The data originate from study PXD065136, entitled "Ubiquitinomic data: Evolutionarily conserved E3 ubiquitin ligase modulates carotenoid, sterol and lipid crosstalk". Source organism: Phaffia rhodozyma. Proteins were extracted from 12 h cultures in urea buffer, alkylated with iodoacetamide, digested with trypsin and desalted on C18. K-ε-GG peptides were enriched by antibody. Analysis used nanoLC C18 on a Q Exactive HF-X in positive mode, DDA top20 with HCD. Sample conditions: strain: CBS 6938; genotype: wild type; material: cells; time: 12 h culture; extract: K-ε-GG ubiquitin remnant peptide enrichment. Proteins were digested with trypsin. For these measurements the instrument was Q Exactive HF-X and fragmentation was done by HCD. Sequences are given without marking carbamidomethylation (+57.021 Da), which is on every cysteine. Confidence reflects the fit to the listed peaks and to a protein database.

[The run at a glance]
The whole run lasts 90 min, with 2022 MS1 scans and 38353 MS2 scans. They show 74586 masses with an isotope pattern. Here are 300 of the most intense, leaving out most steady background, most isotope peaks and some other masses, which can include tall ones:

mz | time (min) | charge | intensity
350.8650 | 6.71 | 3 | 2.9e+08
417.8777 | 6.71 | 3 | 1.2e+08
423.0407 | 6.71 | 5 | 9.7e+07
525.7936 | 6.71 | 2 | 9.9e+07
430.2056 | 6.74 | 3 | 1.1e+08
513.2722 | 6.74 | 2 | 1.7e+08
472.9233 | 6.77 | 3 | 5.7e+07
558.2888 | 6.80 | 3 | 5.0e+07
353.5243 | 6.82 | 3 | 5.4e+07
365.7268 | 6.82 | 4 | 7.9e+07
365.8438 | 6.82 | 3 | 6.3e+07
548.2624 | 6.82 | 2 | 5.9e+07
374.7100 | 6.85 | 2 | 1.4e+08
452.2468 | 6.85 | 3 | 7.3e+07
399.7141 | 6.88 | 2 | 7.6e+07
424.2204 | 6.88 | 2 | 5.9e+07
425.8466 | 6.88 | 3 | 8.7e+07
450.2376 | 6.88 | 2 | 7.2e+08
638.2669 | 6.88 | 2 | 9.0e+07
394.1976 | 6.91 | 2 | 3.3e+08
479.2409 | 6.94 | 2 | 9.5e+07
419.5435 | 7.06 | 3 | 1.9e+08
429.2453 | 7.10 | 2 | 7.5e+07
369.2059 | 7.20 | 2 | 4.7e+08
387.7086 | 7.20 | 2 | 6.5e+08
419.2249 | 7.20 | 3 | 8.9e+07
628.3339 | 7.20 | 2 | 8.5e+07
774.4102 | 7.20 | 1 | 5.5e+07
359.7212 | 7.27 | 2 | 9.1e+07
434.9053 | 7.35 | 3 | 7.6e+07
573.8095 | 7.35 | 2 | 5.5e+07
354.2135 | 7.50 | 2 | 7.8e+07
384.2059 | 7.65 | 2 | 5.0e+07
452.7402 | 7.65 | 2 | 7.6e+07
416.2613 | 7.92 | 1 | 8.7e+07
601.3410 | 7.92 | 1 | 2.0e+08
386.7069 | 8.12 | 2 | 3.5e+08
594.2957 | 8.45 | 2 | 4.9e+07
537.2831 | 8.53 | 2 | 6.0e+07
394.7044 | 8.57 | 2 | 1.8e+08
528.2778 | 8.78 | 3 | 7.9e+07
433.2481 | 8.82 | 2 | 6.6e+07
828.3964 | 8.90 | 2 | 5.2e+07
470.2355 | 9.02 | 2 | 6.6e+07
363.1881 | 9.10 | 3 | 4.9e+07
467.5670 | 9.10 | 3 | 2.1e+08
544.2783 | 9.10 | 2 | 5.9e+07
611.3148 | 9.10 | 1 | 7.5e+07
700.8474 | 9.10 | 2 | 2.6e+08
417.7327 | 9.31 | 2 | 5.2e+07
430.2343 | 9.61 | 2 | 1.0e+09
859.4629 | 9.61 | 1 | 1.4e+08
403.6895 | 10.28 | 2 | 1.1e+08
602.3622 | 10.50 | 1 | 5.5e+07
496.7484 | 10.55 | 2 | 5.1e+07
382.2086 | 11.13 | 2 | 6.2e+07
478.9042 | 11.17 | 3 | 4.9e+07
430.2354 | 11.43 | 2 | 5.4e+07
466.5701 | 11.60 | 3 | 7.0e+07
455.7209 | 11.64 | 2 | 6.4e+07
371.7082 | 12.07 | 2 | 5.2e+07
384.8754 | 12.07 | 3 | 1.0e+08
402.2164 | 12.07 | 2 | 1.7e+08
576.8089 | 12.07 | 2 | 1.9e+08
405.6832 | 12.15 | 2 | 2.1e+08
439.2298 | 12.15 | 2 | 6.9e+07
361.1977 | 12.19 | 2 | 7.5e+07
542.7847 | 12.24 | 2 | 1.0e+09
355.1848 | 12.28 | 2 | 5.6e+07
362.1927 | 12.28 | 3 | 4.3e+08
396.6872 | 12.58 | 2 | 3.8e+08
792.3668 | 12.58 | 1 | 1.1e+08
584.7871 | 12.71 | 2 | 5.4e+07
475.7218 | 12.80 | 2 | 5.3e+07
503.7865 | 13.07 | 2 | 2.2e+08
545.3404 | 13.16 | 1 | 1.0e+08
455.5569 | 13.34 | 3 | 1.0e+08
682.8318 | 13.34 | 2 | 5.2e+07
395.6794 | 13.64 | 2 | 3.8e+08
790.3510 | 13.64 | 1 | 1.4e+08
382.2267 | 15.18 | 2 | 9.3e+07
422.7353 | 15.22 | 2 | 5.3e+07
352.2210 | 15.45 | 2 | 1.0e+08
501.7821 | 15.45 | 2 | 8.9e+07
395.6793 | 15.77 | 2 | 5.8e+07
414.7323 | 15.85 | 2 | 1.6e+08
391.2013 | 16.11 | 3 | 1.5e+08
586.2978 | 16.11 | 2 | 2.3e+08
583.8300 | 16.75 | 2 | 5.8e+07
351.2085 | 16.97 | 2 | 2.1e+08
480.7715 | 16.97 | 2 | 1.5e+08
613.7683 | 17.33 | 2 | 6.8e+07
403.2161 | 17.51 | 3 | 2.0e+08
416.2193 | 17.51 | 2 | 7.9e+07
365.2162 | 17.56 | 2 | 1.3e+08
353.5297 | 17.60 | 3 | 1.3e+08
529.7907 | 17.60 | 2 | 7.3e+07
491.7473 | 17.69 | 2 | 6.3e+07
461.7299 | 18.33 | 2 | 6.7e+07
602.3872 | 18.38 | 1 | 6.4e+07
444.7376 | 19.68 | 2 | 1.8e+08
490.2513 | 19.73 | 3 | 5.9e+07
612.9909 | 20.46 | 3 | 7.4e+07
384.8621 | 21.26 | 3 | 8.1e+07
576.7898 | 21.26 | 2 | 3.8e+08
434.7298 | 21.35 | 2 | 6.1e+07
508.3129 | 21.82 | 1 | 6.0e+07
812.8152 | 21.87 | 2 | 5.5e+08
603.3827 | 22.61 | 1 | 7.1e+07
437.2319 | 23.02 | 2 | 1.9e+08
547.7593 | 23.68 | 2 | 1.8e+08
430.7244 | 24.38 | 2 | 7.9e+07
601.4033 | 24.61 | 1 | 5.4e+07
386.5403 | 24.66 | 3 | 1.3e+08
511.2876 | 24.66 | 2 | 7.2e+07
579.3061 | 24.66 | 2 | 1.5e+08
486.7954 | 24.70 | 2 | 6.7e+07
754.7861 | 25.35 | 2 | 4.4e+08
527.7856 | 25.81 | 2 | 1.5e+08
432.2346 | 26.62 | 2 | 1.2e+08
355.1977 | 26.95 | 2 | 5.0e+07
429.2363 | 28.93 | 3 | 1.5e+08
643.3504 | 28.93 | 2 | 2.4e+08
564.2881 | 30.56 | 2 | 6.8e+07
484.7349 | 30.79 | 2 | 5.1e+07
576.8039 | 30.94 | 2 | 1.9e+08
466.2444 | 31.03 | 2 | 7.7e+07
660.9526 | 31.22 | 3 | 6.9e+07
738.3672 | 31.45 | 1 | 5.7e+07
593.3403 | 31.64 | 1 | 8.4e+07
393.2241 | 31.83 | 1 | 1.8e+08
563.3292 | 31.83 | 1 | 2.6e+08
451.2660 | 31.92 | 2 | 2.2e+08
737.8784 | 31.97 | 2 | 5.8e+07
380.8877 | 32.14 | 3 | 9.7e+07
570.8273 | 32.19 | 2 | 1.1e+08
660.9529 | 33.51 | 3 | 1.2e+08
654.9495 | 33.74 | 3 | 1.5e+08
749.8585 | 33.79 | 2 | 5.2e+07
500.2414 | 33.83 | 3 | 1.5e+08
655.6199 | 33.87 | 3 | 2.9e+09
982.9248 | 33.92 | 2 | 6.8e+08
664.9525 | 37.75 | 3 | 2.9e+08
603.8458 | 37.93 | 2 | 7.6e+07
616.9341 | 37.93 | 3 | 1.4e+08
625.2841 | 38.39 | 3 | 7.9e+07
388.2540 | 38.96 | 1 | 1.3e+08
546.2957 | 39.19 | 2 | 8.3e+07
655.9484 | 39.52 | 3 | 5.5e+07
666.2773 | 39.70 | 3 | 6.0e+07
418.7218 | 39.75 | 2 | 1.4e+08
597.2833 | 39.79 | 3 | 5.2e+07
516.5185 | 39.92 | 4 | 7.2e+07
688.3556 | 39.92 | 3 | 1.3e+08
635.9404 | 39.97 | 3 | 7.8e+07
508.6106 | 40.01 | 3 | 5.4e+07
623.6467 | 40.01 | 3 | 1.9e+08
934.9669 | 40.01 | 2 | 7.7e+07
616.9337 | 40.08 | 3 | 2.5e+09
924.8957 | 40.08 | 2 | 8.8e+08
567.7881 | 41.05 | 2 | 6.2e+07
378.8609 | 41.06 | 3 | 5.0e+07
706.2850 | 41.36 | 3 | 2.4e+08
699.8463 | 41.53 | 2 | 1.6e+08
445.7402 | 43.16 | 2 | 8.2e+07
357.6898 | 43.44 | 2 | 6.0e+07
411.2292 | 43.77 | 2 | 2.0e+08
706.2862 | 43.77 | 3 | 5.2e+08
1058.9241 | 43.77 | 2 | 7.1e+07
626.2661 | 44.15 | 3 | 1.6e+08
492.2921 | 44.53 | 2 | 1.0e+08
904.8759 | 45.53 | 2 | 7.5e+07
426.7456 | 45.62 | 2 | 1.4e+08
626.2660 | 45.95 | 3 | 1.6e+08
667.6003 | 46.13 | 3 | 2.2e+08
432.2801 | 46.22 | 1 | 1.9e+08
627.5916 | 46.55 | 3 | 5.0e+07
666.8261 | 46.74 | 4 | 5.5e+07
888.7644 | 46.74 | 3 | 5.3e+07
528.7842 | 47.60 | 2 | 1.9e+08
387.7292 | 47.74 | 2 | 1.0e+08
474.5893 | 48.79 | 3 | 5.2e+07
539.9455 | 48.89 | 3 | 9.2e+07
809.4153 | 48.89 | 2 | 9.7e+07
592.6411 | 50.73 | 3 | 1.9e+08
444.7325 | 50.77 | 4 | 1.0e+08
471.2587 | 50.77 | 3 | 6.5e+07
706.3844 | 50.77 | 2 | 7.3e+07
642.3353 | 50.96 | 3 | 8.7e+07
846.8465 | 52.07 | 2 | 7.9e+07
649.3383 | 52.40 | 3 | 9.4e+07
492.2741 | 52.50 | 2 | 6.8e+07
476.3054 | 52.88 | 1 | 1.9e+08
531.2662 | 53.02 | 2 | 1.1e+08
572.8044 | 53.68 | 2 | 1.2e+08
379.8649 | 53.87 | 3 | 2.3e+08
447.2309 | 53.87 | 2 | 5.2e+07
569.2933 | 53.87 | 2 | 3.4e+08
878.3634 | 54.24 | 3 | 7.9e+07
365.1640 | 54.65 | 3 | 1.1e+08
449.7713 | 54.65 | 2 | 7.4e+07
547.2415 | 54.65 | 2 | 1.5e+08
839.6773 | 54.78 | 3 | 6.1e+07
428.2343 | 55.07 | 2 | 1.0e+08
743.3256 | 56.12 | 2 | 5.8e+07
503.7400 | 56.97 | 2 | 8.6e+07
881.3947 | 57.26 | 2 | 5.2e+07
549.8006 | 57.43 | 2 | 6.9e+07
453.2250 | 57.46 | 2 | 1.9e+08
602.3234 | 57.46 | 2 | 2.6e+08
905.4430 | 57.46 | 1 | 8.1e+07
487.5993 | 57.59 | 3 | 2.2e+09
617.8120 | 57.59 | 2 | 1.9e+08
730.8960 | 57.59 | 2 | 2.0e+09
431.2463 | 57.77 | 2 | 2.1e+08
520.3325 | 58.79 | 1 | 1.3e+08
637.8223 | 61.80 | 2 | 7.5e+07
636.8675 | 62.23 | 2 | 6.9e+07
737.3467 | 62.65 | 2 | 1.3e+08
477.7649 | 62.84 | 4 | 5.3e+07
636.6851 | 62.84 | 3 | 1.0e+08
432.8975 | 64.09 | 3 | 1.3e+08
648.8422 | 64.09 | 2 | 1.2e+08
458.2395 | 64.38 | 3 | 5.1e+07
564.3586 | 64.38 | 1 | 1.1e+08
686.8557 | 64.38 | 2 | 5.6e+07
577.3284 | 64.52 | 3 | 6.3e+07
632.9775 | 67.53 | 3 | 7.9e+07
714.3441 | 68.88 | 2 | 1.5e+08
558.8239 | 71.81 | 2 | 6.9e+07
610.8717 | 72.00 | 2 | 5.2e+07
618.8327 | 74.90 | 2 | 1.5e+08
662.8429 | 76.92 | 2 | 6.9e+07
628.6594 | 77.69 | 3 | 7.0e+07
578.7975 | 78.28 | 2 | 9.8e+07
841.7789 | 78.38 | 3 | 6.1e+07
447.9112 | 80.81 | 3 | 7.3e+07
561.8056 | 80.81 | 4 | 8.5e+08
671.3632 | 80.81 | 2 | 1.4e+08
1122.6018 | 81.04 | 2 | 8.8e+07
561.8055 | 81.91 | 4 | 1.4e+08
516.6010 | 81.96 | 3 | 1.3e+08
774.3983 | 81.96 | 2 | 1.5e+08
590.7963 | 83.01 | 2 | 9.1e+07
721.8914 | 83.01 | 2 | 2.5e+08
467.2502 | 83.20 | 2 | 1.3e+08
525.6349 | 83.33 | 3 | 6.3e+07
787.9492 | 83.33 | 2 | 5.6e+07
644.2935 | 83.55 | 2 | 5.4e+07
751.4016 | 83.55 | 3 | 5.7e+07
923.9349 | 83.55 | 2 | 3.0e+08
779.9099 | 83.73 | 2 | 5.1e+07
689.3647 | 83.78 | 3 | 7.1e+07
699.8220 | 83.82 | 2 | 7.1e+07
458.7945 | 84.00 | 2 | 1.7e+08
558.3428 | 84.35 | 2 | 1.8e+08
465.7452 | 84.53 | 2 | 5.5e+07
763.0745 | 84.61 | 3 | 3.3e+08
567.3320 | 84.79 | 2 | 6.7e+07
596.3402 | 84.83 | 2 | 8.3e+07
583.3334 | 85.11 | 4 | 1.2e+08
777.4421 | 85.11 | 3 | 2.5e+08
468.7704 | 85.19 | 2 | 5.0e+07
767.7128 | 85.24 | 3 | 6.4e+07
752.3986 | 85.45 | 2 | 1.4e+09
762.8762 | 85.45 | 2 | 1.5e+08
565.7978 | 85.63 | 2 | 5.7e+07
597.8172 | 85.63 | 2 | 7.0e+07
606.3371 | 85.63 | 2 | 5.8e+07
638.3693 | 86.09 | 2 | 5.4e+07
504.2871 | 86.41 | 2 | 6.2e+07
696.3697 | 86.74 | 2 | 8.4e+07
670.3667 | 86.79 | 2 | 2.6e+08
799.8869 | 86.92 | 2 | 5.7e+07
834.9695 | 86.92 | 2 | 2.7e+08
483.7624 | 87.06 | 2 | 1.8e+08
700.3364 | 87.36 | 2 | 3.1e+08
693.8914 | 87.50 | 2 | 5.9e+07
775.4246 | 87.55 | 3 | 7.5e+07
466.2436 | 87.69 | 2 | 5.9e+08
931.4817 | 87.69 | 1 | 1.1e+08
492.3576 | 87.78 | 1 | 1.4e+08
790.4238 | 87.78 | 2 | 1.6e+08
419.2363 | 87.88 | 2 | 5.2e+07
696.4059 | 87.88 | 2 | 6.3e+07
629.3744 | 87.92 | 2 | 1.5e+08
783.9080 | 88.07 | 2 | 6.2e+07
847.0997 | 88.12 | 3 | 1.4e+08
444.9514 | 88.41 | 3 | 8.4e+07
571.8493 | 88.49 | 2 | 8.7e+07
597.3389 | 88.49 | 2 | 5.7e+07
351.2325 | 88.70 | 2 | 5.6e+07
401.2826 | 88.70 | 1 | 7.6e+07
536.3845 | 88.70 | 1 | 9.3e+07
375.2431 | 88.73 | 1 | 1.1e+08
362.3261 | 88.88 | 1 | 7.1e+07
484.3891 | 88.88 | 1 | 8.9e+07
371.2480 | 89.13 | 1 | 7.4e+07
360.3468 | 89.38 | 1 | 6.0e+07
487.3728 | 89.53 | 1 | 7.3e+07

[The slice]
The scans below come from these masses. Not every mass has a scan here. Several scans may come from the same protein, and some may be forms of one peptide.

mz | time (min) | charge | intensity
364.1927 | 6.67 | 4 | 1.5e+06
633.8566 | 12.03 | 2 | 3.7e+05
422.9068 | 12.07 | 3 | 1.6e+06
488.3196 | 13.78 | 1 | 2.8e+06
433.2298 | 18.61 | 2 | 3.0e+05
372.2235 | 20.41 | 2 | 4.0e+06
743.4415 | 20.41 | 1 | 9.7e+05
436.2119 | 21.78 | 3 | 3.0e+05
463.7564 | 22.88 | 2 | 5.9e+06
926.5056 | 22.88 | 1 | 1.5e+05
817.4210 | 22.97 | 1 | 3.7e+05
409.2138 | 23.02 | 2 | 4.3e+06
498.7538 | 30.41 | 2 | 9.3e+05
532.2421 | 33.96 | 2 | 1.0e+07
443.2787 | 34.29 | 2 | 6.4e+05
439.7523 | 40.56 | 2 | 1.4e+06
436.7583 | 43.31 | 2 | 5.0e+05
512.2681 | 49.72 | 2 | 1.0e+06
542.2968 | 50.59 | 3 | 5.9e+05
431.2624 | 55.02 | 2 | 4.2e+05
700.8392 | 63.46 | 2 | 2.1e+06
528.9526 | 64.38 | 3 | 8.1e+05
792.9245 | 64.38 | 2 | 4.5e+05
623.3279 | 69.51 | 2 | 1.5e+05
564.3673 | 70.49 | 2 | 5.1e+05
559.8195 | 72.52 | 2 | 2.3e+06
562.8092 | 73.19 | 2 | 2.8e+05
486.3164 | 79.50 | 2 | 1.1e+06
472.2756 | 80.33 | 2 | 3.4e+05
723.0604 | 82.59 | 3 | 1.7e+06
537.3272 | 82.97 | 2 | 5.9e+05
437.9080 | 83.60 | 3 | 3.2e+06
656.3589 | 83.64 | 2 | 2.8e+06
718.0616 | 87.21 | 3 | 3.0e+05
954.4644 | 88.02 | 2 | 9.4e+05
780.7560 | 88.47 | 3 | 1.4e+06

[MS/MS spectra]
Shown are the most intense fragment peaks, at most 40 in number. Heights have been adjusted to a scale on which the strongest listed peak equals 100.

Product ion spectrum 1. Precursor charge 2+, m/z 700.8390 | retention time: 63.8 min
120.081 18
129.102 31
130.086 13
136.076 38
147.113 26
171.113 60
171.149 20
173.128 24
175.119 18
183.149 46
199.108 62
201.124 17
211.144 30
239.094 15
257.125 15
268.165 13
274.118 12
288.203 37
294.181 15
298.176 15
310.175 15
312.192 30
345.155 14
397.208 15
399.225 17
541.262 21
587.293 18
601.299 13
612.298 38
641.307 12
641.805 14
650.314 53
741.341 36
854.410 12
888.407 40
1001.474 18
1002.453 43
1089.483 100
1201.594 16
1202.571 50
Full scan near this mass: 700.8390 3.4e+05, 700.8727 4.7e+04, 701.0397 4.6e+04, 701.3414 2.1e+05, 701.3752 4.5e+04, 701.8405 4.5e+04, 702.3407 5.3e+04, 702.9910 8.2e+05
Interpreted peaks: 120.081 -> Imm-F, 129.102 -> y1-H2O+, 130.086 -> y1-NH3+, 136.076 -> Imm-Y, 147.113 -> y1+, 171.113 -> a2+, 173.128 -> LS-CO internal, 183.149 -> PL-CO internal, 199.108 -> b2+, 201.124 -> LS internal, 211.144 -> PL internal, 294.181 -> b3-H2O+, 298.176 -> PLS internal, 310.175 -> y2+, 312.192 -> b3+, 397.208 -> y3+, 399.225 -> b4+, 541.262 -> y5+, 612.298 -> y6+, 641.307 -> y12-H2O++, 641.805 -> y12-NH3++, 650.314 -> y12++, 741.341 -> y7+, 888.407 -> y8+, 1002.453 -> y9+, 1089.483 -> y10+, 1202.571 -> y11+
Call: TPLSNFEAGSSYK (confidence 99%)

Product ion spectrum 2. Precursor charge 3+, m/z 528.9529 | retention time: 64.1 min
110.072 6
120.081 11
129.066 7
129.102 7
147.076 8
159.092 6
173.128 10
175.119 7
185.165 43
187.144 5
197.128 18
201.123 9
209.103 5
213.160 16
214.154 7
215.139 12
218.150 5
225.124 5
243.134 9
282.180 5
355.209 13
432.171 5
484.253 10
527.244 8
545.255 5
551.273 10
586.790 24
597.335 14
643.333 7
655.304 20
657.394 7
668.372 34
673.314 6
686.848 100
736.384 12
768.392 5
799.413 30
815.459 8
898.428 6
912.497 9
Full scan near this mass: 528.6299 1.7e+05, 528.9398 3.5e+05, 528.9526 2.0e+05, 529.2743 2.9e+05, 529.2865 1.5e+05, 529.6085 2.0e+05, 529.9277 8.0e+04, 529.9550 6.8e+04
Interpreted peaks: 159.092 -> Imm-W, 173.128 -> SI-CO internal, 175.119 -> y1+, 185.165 -> a2+, 201.123 -> SI internal, 213.160 -> b2+, 282.180 -> b3-H2O+, 551.273 -> y8++, 586.790 -> y9++, 643.333 -> y10++, 686.848 -> y11++, 736.384 -> y12++, 898.428 -> y7-NH3+
Call: LVSIAWACRPQQR (confidence 99%)

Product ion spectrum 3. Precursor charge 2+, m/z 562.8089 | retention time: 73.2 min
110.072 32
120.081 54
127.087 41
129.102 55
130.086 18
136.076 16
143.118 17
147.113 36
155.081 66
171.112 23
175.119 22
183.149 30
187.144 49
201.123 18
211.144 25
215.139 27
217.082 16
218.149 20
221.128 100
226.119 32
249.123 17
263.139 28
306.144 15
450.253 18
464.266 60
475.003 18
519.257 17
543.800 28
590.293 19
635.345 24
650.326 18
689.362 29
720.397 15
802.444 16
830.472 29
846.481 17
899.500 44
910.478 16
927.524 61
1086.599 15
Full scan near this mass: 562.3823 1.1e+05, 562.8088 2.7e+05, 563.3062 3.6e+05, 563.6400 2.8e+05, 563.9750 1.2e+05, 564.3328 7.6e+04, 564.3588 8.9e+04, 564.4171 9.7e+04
Interpreted peaks: 127.087 -> a2+, 129.102 -> y1-H2O+, 130.086 -> y1-NH3+, 147.113 -> y1+, 155.081 -> b2+, 226.119 -> b3+, 450.253 -> y8++, 519.257 -> y4+, 590.293 -> y5+, 689.362 -> y6+, 802.444 -> y7+, 899.500 -> y8+
Call: GPAPLVAAWDK (confidence 99%)

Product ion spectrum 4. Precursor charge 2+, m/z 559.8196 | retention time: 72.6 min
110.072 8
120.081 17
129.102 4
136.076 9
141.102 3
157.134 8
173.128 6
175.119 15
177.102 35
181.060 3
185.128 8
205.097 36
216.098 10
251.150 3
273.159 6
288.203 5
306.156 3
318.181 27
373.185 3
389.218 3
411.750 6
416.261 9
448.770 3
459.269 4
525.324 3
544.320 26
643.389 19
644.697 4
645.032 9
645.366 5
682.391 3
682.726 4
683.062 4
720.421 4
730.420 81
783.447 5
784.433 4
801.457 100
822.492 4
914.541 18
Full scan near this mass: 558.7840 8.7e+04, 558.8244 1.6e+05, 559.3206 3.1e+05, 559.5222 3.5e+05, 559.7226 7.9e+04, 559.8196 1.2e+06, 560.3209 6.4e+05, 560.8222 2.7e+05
Interpreted peaks: 120.081 -> Imm-F, 157.134 -> IA-CO internal, 175.119 -> y1+, 177.102 -> a2+, 185.128 -> IA internal, 205.097 -> b2+, 288.203 -> y2+, 318.181 -> b3+, 389.218 -> b4+, 416.261 -> y3+, 448.770 -> y8-H2O++, 544.320 -> y4+, 643.389 -> y5+, 730.420 -> y6+, 783.447 -> y7-H2O+, 784.433 -> y7-NH3+, 801.457 -> y7+, 914.541 -> y8+
Call: GFIASVQQLR (confidence 99%)

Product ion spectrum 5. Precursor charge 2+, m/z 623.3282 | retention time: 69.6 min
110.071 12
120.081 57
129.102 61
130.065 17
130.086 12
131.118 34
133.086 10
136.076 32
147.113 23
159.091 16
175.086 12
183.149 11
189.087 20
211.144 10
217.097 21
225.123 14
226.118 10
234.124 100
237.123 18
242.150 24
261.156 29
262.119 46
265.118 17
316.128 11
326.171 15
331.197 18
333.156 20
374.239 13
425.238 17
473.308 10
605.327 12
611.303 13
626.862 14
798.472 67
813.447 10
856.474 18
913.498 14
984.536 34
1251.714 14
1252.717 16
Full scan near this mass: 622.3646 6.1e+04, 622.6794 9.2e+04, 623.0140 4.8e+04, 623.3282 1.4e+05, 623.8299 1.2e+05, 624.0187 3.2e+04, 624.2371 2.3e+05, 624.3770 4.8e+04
Interpreted peaks: 120.081 -> Imm-F, 129.102 -> y1-H2O+, 130.086 -> y1-NH3+, 147.113 -> y1+, 234.124 -> a2+, 261.156 -> y2+, 262.119 -> b2+, 316.128 -> b3-NH3+, 326.171 -> PVE internal, 333.156 -> b3+, 374.239 -> y3+, 425.238 -> PVEV internal, 473.308 -> y4+, 798.472 -> y7+, 913.498 -> y8+, 984.536 -> y9+
Call: NFADPVEVINK (confidence 99%)

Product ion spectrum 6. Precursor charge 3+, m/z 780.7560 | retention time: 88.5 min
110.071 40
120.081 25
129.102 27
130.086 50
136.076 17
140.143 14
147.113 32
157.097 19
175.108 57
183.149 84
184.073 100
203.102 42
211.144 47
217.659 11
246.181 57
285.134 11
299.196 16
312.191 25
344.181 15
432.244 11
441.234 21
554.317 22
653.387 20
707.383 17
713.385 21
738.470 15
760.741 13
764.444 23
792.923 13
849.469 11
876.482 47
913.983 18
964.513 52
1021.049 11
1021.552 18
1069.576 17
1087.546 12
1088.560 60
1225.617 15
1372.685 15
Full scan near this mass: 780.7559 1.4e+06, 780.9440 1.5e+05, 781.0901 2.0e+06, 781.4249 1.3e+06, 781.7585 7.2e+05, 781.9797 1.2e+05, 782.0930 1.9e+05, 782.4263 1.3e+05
Interpreted peaks: 110.071 -> Imm-H, 120.081 -> Imm-F, 129.102 -> y1-H2O+, 130.086 -> y1-NH3+, 136.076 -> Imm-Y, 147.113 -> y1+, 175.108 -> a2+, 183.149 -> PL-CO internal, 203.102 -> b2+, 211.144 -> PL internal, 246.181 -> y2+, 285.134 -> FH internal, 312.191 -> TPL internal, 344.181 -> y3-NH3+, 432.244 -> y4+, 441.234 -> PLTE internal, 554.317 -> PLTEL internal, 653.387 -> PLTELV internal, 713.385 -> y19+++, 792.923 -> y14++, 849.469 -> y15++, 876.482 -> y8+, 913.983 -> y16++, 964.513 -> y17++, 1021.049 -> y18++, 1021.552 -> y18++ 13C, 1069.576 -> y19++, 1088.560 -> y10+, 1225.617 -> y11+, 1372.685 -> y12+
Call: TTPLTELVIFHPDPAYLADVK (confidence 99%)

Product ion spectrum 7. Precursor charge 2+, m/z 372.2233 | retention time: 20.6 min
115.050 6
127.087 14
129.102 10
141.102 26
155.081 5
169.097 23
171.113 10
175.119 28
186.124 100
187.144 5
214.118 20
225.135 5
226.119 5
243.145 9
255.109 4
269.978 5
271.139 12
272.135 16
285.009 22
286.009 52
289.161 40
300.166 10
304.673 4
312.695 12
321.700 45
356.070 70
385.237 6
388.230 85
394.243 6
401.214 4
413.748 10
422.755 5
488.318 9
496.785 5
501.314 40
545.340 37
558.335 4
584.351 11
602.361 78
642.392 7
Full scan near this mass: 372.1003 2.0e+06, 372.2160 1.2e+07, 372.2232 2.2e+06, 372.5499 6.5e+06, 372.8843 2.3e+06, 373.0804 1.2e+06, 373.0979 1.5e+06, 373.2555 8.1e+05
Interpreted peaks: 171.113 -> a2+, 175.119 -> y1+, 312.695 -> y6-H2O++, 321.700 -> y6++, 488.318 -> y4+, 545.340 -> y5+, 642.392 -> y6+
Call: TPGTVLR (confidence 98%)

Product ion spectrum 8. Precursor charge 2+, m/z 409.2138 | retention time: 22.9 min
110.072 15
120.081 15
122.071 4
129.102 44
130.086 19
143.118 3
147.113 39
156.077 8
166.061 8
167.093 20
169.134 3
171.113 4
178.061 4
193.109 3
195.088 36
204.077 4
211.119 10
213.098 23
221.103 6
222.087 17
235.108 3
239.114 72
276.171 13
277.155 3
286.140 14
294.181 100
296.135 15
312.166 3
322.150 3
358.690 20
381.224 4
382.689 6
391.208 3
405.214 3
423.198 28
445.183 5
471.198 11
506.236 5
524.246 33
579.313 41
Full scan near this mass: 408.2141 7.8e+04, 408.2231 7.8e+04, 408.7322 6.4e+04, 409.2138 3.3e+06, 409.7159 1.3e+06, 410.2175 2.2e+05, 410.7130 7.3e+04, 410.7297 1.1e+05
Interpreted peaks: 110.072 -> Imm-H, 120.081 -> Imm-F, 129.102 -> y1-H2O+, 130.086 -> y1-NH3+, 143.118 -> GI-CO internal, 147.113 -> y1+, 167.093 -> HG-CO internal, 171.113 -> GI internal, 195.088 -> HG internal, 211.119 -> a2+, 221.103 -> b2-H2O+, 239.114 -> b2+, 276.171 -> y2-H2O+, 277.155 -> y2-NH3+, 286.140 -> GID internal, 294.181 -> y2+, 296.135 -> b3+, 358.690 -> y6++, 391.208 -> b4-H2O+, 423.198 -> HGID internal, 506.236 -> b5-H2O+, 524.246 -> b5+, 579.313 -> y5+
Call: THGIDFK (confidence 99%)

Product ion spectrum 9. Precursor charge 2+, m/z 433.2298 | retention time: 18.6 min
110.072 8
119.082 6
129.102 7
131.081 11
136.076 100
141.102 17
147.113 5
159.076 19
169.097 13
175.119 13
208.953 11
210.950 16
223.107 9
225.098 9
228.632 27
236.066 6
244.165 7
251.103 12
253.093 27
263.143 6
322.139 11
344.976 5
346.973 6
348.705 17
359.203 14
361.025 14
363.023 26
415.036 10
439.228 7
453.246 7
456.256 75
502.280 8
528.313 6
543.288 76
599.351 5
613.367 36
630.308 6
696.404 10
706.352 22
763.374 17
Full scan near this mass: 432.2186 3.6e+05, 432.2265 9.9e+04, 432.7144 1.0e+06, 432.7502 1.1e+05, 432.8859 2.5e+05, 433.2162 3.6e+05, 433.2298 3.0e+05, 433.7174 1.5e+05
Interpreted peaks: no assignments
Call: no confident match

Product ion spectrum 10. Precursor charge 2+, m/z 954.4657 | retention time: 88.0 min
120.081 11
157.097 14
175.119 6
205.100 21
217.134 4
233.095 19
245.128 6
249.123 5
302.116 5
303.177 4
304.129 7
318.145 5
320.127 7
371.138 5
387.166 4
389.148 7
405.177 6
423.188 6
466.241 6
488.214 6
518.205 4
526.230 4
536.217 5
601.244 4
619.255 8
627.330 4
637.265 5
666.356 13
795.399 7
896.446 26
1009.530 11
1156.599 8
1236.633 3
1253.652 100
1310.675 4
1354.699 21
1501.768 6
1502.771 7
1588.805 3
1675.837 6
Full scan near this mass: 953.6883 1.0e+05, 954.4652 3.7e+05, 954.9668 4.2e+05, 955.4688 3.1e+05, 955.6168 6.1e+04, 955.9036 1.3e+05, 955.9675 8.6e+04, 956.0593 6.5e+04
Interpreted peaks: 120.081 -> Imm-F, 175.119 -> y1+, 205.100 -> a2+, 217.134 -> PF-CO internal, 233.095 -> b2+, 245.128 -> PF internal, 249.123 -> FT internal, 302.116 -> b3-H2O+, 303.177 -> y2+, 320.127 -> b3+, 389.148 -> b4-H2O+, 423.188 -> SSFT internal, 466.241 -> y3+, 536.217 -> b5-H2O+, 627.330 -> y10++, 637.265 -> b6-H2O+, 666.356 -> y5+, 795.399 -> y6+, 896.446 -> y7+, 1009.530 -> y8+, 1156.599 -> y9+, 1236.633 -> y10-NH3+, 1253.652 -> y10+, 1354.699 -> y11+, 1501.768 -> y12+, 1502.771 -> y12+ 13C, 1588.805 -> y13+, 1675.837 -> y14+
Call: TMSSFTPFITESLYQR (confidence 99%)

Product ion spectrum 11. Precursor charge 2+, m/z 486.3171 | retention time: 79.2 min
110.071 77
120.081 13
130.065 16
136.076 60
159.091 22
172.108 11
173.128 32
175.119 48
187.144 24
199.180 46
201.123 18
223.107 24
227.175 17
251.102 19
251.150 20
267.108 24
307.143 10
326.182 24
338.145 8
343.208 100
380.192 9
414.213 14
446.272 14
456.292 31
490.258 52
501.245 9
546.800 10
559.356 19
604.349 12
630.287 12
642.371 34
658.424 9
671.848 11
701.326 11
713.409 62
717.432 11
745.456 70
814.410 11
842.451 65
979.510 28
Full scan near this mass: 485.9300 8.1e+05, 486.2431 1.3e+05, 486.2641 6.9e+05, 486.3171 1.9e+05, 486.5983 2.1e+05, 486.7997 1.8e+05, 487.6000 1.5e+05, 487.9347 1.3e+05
Interpreted peaks: 175.119 -> y1+, 199.180 -> a2+, 227.175 -> b2+, 446.272 -> y4+, 559.356 -> y5+, 658.424 -> y6+, 745.456 -> y7+
Call: LLSVITIGR (confidence 99%)
Likely also present: LSYLHEAWLPAR, 3+, precursor 485.93. Ions: 201.123 -> b2+, 343.208 -> y3+, 456.292 -> y4+, 642.371 -> y5+, 713.409 -> y6+, 814.410 -> b7+, 842.451 -> y7+, 979.510 -> y8+

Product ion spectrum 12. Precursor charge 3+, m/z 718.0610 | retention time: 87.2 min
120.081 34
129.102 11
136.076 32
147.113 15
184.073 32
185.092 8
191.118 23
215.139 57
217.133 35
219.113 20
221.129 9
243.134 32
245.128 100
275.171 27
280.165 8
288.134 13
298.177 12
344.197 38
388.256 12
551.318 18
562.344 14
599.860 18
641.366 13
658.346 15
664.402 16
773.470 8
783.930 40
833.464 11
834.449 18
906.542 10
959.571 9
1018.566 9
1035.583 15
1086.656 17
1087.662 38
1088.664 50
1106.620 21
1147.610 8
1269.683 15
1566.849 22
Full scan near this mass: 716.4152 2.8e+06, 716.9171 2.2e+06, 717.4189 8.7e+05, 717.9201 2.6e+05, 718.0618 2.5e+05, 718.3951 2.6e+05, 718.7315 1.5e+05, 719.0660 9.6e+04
Interpreted peaks: 120.081 -> Imm-F, 129.102 -> y1-H2O+, 136.076 -> Imm-Y, 147.113 -> y1+, 185.092 -> PS internal, 215.139 -> a2+, 217.133 -> PF-CO internal, 243.134 -> b2+, 245.128 -> PF internal, 275.171 -> y3+, 280.165 -> PSI-H2O internal, 298.177 -> PSI internal, 344.197 -> PFV internal, 388.256 -> y4+, 551.318 -> y5+, 641.366 -> PFVPSI internal, 664.402 -> y6+, 783.930 -> y13++, 833.464 -> y14++, 906.542 -> y7+, 1035.583 -> y8+, 1106.620 -> y9+, 1269.683 -> y10+, 1566.849 -> y13+
Call: LEPFVPSIYAEK[GG]LYIGAK (confidence 99%)

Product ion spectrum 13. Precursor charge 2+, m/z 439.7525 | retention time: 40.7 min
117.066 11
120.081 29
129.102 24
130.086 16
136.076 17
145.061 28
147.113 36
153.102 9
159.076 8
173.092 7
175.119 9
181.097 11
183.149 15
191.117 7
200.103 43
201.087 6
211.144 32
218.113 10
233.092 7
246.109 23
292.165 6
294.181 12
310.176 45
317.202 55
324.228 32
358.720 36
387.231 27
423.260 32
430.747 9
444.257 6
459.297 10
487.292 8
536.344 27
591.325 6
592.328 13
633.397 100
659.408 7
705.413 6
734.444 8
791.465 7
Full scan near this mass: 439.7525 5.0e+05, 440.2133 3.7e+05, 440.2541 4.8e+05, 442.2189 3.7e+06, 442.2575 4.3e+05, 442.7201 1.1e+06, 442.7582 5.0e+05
Interpreted peaks: 117.066 -> a2+, 129.102 -> y1-H2O+, 130.086 -> y1-NH3+, 136.076 -> Imm-Y, 145.061 -> b2+, 147.113 -> y1+, 159.076 -> GT internal, 183.149 -> PL-CO internal, 211.144 -> PL internal, 218.113 -> a3+, 246.109 -> b3+, 292.165 -> y2-H2O+, 310.176 -> y2+, 317.202 -> y5++, 324.228 -> PLL internal, 358.720 -> y6-H2O++, 387.231 -> y7-H2O++, 423.260 -> y3+, 430.747 -> p-H2O++, 487.292 -> PLLY internal, 536.344 -> y4+, 633.397 -> y5+, 734.444 -> y6+, 791.465 -> y7+
Call: SGTPLLYK (confidence 99%)

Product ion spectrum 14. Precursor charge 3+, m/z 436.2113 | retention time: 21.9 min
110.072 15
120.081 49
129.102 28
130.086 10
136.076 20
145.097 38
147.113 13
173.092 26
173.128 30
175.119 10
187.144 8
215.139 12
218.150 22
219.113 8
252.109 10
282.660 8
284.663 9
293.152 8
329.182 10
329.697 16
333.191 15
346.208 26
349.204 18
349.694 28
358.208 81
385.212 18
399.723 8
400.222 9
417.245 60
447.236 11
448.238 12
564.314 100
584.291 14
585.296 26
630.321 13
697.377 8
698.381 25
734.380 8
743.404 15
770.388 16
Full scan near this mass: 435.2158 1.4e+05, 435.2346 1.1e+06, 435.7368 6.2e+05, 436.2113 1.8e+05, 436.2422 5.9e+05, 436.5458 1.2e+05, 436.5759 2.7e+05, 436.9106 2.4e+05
Interpreted peaks: 110.072 -> Imm-H, 136.076 -> Imm-Y, 175.119 -> y1+, 770.388 -> y5+
Call: MEYLSEK[GG]HR (confidence 55%); else MADFPIDPAMAK (confidence 10%)
More than one sequence is compatible with the scan.

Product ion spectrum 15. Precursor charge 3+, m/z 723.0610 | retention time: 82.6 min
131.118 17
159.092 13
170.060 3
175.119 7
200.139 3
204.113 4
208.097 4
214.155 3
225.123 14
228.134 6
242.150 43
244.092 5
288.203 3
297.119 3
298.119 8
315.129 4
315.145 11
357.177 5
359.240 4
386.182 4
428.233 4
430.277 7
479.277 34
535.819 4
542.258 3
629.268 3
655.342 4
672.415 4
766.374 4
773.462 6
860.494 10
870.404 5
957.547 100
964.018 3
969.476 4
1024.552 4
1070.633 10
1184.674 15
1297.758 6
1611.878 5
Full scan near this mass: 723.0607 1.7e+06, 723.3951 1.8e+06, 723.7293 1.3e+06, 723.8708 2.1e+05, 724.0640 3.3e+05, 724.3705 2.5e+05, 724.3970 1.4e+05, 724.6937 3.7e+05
Interpreted peaks: 159.092 -> Imm-W, 175.119 -> y1+, 200.139 -> LN-CO internal, 214.155 -> a2+, 225.123 -> b2-NH3+, 228.134 -> LN internal, 242.150 -> b2+, 244.092 -> NE internal, 288.203 -> y2+, 297.119 -> ANE-H2O internal, 315.129 -> ANE internal, 315.145 -> QW internal, 357.177 -> NEL internal, 359.240 -> y3+, 386.182 -> WQA internal, 428.233 -> b3+, 430.277 -> y4+, 479.277 -> y8++, 535.819 -> y9++, 672.415 -> y5+, 773.462 -> y6+, 860.494 -> y7+, 870.404 -> b7+, 957.547 -> y8+, 1070.633 -> y9+, 1184.674 -> y10+, 1297.758 -> y11+, 1611.878 -> y14+
Call: IQWQANELNLPSTK[GG]AALR (confidence 99%)

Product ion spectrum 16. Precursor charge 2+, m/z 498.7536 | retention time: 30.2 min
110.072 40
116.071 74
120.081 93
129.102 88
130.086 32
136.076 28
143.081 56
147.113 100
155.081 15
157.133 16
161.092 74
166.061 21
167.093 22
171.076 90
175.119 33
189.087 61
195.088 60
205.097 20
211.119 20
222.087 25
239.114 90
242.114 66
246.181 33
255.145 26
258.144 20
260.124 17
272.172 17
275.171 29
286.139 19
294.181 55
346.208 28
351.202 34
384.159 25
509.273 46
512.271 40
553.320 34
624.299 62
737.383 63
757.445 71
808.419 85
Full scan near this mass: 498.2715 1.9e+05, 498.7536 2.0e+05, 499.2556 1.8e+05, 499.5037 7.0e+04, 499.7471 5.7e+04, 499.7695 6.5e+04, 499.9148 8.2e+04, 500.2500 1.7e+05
Interpreted peaks: 129.102 -> y1-H2O+, 130.086 -> y1-NH3+, 136.076 -> Imm-Y, 147.113 -> y1+, 161.092 -> a2+, 171.076 -> b2-H2O+, 189.087 -> b2+, 242.114 -> b3-H2O+, 258.144 -> y2-NH3+, 260.124 -> b3+, 275.171 -> y2+, 346.208 -> y3+, 509.273 -> y4+, 624.299 -> y5+, 737.383 -> y6+, 808.419 -> y7+
Call: STALDYAQK (confidence 99%)

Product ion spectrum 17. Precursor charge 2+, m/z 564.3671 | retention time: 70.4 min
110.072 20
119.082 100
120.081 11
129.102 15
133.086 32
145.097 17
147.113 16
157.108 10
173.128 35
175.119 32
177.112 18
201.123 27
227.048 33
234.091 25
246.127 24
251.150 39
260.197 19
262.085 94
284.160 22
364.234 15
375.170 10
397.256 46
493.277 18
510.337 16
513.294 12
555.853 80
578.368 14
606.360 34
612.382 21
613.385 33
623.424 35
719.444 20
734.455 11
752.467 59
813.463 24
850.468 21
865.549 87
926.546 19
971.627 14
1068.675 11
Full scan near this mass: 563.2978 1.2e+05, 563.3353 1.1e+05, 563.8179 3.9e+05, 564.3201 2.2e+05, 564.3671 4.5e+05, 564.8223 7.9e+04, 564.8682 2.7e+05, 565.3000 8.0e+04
Interpreted peaks: 157.108 -> y1-H2O+, 175.119 -> y1+, 364.234 -> y7-H2O++, 555.853 -> p-NH3++, 971.627 -> y9+
Call: RLLSVITIGR (confidence 60%)
Likely also present: TCLELLHLK, 2+, precursor 563.82. Ions: 147.113 -> y1+, 260.197 -> y2+, 262.085 -> b2+, 375.170 -> b3+, 397.256 -> y3+, 510.337 -> y4+, 623.424 -> y5+, 752.467 -> y6+, 865.549 -> y7+

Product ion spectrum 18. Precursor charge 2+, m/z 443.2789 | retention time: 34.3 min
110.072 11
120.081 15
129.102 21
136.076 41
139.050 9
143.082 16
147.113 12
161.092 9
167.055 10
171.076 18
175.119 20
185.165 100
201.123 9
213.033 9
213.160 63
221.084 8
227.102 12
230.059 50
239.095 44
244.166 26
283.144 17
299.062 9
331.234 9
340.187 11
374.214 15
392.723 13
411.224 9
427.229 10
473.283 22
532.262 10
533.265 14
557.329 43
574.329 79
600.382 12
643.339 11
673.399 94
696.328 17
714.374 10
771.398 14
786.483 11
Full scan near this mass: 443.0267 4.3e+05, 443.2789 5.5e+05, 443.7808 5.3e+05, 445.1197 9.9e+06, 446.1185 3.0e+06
Interpreted peaks: 175.119 -> y1+, 185.165 -> a2+, 201.123 -> VT internal, 213.160 -> b2+, 374.214 -> y3+, 473.283 -> y4+, 574.329 -> y5+, 673.399 -> y6+, 786.483 -> y7+
Call: VLVTVAQR (confidence 99%)

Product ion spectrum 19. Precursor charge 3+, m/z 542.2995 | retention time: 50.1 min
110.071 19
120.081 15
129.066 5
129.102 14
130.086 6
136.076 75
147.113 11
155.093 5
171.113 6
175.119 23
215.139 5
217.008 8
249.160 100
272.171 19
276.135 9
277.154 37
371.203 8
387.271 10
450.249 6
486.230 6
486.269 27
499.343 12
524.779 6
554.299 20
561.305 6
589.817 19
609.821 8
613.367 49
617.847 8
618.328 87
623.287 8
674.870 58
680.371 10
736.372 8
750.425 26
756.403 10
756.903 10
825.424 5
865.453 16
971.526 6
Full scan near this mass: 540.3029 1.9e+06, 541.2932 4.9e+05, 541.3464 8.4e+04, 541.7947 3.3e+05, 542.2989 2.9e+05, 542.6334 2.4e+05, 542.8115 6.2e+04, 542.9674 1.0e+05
Interpreted peaks: 110.071 -> Imm-H, 129.066 -> GA internal, 136.076 -> Imm-Y, 171.113 -> IG internal, 175.119 -> y1+, 249.160 -> a2+, 277.154 -> b2+, 371.203 -> GAK[GG] internal, 387.271 -> y3+, 450.249 -> y11+++, 486.230 -> GAK[GG]D internal, 554.299 -> y8++, 589.817 -> y9++, 613.367 -> y5+, 618.328 -> y10++, 674.870 -> y11++, 750.425 -> y6+, 756.403 -> y12++, 756.903 -> y12++ 13C, 865.453 -> y7+
Call: LYIGAK[GG]DHPELVR (confidence 99%)

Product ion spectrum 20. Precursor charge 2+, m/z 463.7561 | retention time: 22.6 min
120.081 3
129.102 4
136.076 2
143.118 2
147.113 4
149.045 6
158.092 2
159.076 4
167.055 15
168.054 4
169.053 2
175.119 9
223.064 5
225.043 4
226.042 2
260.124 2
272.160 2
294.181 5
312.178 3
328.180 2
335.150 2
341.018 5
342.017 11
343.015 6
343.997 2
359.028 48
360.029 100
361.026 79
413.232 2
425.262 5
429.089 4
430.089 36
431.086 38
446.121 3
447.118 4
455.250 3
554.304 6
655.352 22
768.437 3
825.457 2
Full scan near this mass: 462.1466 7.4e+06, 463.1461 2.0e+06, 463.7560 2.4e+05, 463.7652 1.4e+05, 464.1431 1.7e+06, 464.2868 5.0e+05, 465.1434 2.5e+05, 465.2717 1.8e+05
Interpreted peaks: 158.092 -> y1-NH3+, 159.076 -> b2+, 175.119 -> y1+, 272.160 -> b3+, 312.178 -> y2+, 328.180 -> y5++, 413.232 -> y7++, 425.262 -> y3+, 554.304 -> y4+, 655.352 -> y5+, 768.437 -> y6+, 825.457 -> y7+
Call: TGITEIHR (confidence 90%)

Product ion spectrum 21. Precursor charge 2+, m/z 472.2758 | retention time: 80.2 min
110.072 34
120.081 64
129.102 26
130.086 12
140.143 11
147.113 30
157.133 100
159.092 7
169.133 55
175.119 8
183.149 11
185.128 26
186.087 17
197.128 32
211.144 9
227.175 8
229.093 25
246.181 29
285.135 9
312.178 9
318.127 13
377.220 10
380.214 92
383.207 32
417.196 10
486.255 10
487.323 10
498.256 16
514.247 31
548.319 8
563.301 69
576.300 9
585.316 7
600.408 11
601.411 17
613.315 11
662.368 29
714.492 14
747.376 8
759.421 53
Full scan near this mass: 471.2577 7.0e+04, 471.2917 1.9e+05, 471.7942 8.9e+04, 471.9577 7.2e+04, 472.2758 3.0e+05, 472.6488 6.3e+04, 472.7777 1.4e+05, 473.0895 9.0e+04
Interpreted peaks: 129.102 -> y1-H2O+, 130.086 -> y1-NH3+, 147.113 -> y1+, 157.133 -> a2+, 159.092 -> Imm-W, 169.133 -> PV-CO internal, 183.149 -> IP-CO internal, 185.128 -> b2+, 197.128 -> PV internal, 211.144 -> IP internal, 246.181 -> y2+, 318.127 -> WM internal, 377.220 -> y3+, 380.214 -> y6++, 383.207 -> PVW internal, 417.196 -> VWM internal, 514.247 -> PVWM internal, 563.301 -> y4+, 613.315 -> PVWMV internal, 662.368 -> y5+, 759.421 -> y6+
Call: AIPVWMVK (confidence 99%)

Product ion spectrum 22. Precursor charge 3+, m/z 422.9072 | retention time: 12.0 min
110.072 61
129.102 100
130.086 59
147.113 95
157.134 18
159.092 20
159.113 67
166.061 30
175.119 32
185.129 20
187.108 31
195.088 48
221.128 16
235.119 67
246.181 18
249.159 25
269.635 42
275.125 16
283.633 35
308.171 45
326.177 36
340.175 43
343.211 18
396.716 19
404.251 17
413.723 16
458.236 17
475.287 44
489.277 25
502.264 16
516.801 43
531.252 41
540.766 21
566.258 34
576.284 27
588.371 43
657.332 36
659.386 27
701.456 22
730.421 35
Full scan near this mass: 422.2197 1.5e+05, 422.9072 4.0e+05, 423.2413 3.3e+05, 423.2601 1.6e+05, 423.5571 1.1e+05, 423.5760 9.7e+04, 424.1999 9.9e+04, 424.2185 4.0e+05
Interpreted peaks: 110.072 -> Imm-H, 129.102 -> y1-H2O+, 130.086 -> y1-NH3+, 147.113 -> y1+, 157.134 -> LA-CO internal, 185.129 -> LA internal, 195.088 -> HG internal, 235.119 -> b2+, 246.181 -> y2+, 275.125 -> HH internal, 283.633 -> b5++, 308.171 -> GHL internal, 340.175 -> b6++, 396.716 -> b7++, 404.251 -> y4+, 475.287 -> y5+, 502.264 -> b10-H2O++, 516.801 -> y10++, 566.258 -> b5+, 588.371 -> y6+, 701.456 -> y7+
Call: PHHGHLLAGTVK (confidence 99%)

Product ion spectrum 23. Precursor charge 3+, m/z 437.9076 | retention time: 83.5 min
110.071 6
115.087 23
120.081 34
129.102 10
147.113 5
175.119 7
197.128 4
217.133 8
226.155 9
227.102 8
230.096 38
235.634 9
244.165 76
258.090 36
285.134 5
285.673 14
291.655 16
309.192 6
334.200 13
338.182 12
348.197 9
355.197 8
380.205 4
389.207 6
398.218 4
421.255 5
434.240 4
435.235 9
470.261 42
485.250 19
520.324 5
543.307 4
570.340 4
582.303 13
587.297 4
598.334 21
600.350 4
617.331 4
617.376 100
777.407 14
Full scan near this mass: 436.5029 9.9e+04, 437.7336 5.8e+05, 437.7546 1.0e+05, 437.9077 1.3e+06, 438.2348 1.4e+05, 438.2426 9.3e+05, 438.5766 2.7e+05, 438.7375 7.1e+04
Interpreted peaks: 110.071 -> Imm-H, 120.081 -> Imm-F, 129.102 -> y1-H2O+, 147.113 -> y1+, 226.155 -> y2-H2O+, 235.634 -> y4++, 244.165 -> y2+, 338.182 -> b3+, 348.197 -> b6++, 355.197 -> y3-H2O+, 398.218 -> IHF internal, 470.261 -> y4+, 485.250 -> b4+, 570.340 -> a5+, 598.334 -> b5+, 617.331 -> y5+
Call: SIHFLPFPEPK (confidence 99%)

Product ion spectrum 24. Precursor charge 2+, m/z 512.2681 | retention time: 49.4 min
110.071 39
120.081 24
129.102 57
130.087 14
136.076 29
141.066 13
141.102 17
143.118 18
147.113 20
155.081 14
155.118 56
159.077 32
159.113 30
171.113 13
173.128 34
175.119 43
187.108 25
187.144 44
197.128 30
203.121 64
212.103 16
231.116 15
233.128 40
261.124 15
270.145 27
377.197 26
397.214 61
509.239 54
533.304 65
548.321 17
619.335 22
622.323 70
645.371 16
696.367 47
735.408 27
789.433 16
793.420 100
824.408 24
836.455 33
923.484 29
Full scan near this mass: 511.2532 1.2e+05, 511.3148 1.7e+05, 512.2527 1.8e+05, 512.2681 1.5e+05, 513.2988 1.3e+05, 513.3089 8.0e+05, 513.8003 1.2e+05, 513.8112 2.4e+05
Interpreted peaks: 136.076 -> Imm-Y, 175.119 -> y1+, 203.121 -> a2+, 231.116 -> b2+, 397.214 -> y7++, 533.304 -> y5+, 696.367 -> y6+, 793.420 -> y7+
Call: VMPYSTGLR (confidence 85%)
Likely also present: VSTLLGSSMK, 2+, precursor 511.78. Ions: 147.113 -> y1+, 187.108 -> b2+, 509.239 -> y5+, 622.323 -> y6+, 735.408 -> y7+, 836.455 -> y8+, 923.484 -> y9+

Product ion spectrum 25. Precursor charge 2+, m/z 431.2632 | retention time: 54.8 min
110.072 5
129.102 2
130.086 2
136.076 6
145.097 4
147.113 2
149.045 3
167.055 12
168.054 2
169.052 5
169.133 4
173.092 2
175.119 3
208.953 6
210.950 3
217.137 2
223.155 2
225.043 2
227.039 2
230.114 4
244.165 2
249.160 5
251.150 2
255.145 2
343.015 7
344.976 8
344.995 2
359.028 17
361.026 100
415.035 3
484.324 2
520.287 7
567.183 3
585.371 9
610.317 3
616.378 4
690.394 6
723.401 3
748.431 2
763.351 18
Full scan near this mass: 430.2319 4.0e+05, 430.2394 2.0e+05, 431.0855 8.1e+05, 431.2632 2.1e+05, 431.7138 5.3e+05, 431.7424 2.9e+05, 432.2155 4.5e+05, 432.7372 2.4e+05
Interpreted peaks: 136.076 -> Imm-Y, 175.119 -> y1+, 249.160 -> a2+, 255.145 -> y2-NH3+, 484.324 -> y4+, 585.371 -> y5+, 748.431 -> y6+
Call: LYTVIPR (confidence 90%)

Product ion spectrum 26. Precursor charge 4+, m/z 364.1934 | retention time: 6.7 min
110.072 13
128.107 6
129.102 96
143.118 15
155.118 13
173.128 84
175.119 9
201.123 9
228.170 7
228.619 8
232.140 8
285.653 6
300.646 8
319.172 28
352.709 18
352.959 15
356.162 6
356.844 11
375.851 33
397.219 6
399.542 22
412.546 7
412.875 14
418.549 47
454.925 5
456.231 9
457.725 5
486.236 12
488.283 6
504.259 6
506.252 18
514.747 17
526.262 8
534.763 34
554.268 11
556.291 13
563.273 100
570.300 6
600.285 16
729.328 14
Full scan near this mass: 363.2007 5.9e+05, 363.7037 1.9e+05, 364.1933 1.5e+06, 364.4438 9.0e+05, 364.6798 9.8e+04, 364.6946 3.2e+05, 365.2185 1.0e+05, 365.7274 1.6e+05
Interpreted peaks: 110.072 -> Imm-H, 173.128 -> a2+, 175.119 -> y1+, 201.123 -> b2+, 228.170 -> VK internal, 228.619 -> y4++, 232.140 -> y2+, 300.646 -> y6++, 319.172 -> y3+, 356.162 -> y7-H2O++, 375.851 -> y10+++, 397.219 -> PGK[GG] internal, 418.549 -> y11+++, 456.231 -> y4+, 486.236 -> y8++, 514.747 -> y9++, 526.262 -> PGK[GG]E internal, 554.268 -> y10-H2O++, 563.273 -> y10++, 600.285 -> y6+, 729.328 -> y7+
Call: TVKPGK[GG]EGSHSGR (confidence 95%); else TVK[GG]PGKEGSHSGR (confidence 5%)
The peaks do not settle the modification site.

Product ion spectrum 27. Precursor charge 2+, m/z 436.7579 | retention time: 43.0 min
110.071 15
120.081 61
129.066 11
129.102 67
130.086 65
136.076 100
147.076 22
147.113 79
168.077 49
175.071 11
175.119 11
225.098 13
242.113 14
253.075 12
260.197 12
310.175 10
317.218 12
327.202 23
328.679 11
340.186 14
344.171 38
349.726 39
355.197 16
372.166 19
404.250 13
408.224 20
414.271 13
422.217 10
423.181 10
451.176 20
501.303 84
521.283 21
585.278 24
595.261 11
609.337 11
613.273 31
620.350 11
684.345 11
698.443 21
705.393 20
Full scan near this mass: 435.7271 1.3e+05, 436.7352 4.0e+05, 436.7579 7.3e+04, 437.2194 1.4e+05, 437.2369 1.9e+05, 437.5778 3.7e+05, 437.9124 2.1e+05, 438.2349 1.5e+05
Interpreted peaks: 129.102 -> y1-H2O+, 130.086 -> y1-NH3+, 147.076 -> a2+, 147.113 -> y1+, 175.071 -> b2+, 260.197 -> y2+, 340.186 -> PEL internal, 349.726 -> y6++, 698.443 -> y6+
Call: SSPELVLK (confidence 90%)

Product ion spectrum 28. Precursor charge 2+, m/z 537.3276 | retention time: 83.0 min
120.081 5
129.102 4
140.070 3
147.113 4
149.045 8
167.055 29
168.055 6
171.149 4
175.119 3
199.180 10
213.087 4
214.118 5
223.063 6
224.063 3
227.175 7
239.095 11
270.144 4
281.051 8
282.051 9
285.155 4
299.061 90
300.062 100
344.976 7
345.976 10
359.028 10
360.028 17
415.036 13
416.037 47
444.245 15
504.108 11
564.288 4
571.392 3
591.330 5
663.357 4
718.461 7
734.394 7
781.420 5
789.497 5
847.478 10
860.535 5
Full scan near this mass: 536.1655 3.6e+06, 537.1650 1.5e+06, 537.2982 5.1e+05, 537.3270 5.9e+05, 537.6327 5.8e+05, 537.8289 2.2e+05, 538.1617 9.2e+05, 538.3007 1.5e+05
Interpreted peaks: 120.081 -> Imm-F, 175.119 -> y1+, 214.118 -> b2+, 285.155 -> b3+, 571.392 -> y5+, 718.461 -> y6+, 789.497 -> y7+, 860.535 -> y8+
Call: VNAAFVILAR (confidence 90%)

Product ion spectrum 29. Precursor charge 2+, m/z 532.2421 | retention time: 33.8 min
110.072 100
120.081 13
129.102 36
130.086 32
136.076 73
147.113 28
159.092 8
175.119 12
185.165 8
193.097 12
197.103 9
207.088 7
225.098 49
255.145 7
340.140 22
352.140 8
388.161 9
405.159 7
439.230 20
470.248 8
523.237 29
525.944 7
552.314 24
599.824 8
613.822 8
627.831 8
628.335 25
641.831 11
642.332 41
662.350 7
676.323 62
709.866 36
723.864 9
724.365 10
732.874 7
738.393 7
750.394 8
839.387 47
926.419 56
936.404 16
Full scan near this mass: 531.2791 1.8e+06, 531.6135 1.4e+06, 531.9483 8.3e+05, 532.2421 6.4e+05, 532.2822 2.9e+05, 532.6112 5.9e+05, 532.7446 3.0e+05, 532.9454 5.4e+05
Interpreted peaks: 110.072 -> Imm-H, 120.081 -> Imm-F, 136.076 -> Imm-Y, 175.119 -> y1+, 197.103 -> a2+, 207.088 -> b2-H2O+, 225.098 -> b2+, 255.145 -> y2-NH3+, 388.161 -> b3+, 405.159 -> PFC internal, 523.237 -> p-H2O++, 676.323 -> y5+, 839.387 -> y6+, 926.419 -> y7+
Call: HSYPFCPR (confidence 99%)

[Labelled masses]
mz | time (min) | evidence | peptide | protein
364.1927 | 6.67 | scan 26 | TVKPGK[GG]EGSHSGR (site uncertain) | GNAT domain (A0A0F7SRZ1)
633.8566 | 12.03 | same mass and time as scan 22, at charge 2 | PHHGHLLAGTVK | Isoleucine--tRNA ligase, cytoplasmic (A0A0F7SKY3)
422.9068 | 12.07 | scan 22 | PHHGHLLAGTVK | Isoleucine--tRNA ligase, cytoplasmic (A0A0F7SKY3)
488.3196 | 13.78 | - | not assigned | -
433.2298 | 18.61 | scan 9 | not assigned | -
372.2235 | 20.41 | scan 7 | TPGTVLR | Isoleucine--tRNA ligase, cytoplasmic (A0A0F7SKY3)
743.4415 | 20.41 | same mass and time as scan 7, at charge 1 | TPGTVLR | Isoleucine--tRNA ligase, cytoplasmic (A0A0F7SKY3)
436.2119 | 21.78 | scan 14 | MEYLSEK[GG]HR (uncertain) | COX assembly mitochondrial protein (A0A0F7SSC7), if the peptide is right
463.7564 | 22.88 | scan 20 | TGITEIHR | Isoleucine--tRNA ligase, cytoplasmic (A0A0F7SKY3)
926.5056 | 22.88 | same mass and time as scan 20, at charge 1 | TGITEIHR | Isoleucine--tRNA ligase, cytoplasmic (A0A0F7SKY3)
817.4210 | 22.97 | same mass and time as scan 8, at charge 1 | THGIDFK | Isoleucine--tRNA ligase, cytoplasmic (A0A0F7SKY3)
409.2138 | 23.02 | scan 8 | THGIDFK | Isoleucine--tRNA ligase, cytoplasmic (A0A0F7SKY3)
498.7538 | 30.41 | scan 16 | STALDYAQK | Isoleucine--tRNA ligase, cytoplasmic (A0A0F7SKY3)
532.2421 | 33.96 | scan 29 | HSYPFCPR | Isoleucine--tRNA ligase, cytoplasmic (A0A0F7SKY3)
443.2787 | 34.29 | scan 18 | VLVTVAQR | Isoleucine--tRNA ligase, cytoplasmic (A0A0F7SKY3)
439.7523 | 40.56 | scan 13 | SGTPLLYK | Isoleucine--tRNA ligase, cytoplasmic (A0A0F7SKY3)
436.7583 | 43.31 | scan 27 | SSPELVLK | Isoleucine--tRNA ligase, cytoplasmic (A0A0F7SKY3)
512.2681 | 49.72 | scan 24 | VMPYSTGLR | Isoleucine--tRNA ligase, cytoplasmic (A0A0F7SKY3)
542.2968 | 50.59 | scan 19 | LYIGAK[GG]DHPELVR | GNAT domain (A0A0F7SRZ1)
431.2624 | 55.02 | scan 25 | LYTVIPR | Isoleucine--tRNA ligase, cytoplasmic (A0A0F7SKY3)
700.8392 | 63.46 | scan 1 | TPLSNFEAGSSYK | Isoleucine--tRNA ligase, cytoplasmic (A0A0F7SKY3)
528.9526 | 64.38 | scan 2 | LVSIAWACRPQQR | COX assembly mitochondrial protein (A0A0F7SSC7)
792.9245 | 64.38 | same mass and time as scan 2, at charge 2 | LVSIAWACRPQQR | COX assembly mitochondrial protein (A0A0F7SSC7)
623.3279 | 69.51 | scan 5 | NFADPVEVINK | Isoleucine--tRNA ligase, cytoplasmic (A0A0F7SKY3)
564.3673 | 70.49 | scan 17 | RLLSVITIGR (uncertain) | Isoleucine--tRNA ligase, cytoplasmic (A0A0F7SKY3), if the peptide is right
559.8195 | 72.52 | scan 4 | GFIASVQQLR | Isoleucine--tRNA ligase, cytoplasmic (A0A0F7SKY3)
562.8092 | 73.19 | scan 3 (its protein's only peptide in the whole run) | GPAPLVAAWDK | Nucleolar protein 16 (A0A0F7SMG0) (rests on one peptide)
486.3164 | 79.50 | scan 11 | LLSVITIGR | Isoleucine--tRNA ligase, cytoplasmic (A0A0F7SKY3)
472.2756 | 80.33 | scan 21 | AIPVWMVK | Isoleucine--tRNA ligase, cytoplasmic (A0A0F7SKY3)
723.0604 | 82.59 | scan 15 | IQWQANELNLPSTK[GG]AALR | GNAT domain (A0A0F7SRZ1)
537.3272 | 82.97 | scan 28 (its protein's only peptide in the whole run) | VNAAFVILAR | Glycosyltransferase family 15 protein (A0A0F7SV73) (rests on one peptide)
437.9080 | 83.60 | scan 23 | SIHFLPFPEPK | Isoleucine--tRNA ligase, cytoplasmic (A0A0F7SKY3)
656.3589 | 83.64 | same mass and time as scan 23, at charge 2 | SIHFLPFPEPK | Isoleucine--tRNA ligase, cytoplasmic (A0A0F7SKY3)
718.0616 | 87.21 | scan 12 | LEPFVPSIYAEK[GG]LYIGAK | GNAT domain (A0A0F7SRZ1)
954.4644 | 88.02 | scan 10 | TMSSFTPFITESLYQR | Isoleucine--tRNA ligase, cytoplasmic (A0A0F7SKY3)
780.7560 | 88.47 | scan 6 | TTPLTELVIFHPDPAYLADVK | Isoleucine--tRNA ligase, cytoplasmic (A0A0F7SKY3)

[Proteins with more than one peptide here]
- Scans 1, 4, 5, 6, 7, 8, 10, 11, 13, 16, 18, 20, 21, 22, 23, 24, 25, 27 and 29: 19 peptides of Isoleucine--tRNA ligase, cytoplasmic (A0A0F7SKY3, Phaffia rhodozyma). These scans cover residues 56-67, 180-201, 402-425, 501-508, 521-527, 618-628, 684-690, 726-732, 778-793, 810-820, 835-843, 855-875, 994-1001, 1006-1015, 1054-1062 and 1081-1088 of its 1115 residues. Scan 17 may belong here too.
- Scans 12, 15, 19 and 26: 4 peptides of GNAT domain (A0A0F7SRZ1, Phaffia rhodozyma). These scans cover residues 50-74, 172-189 and 205-217 of its 261 residues.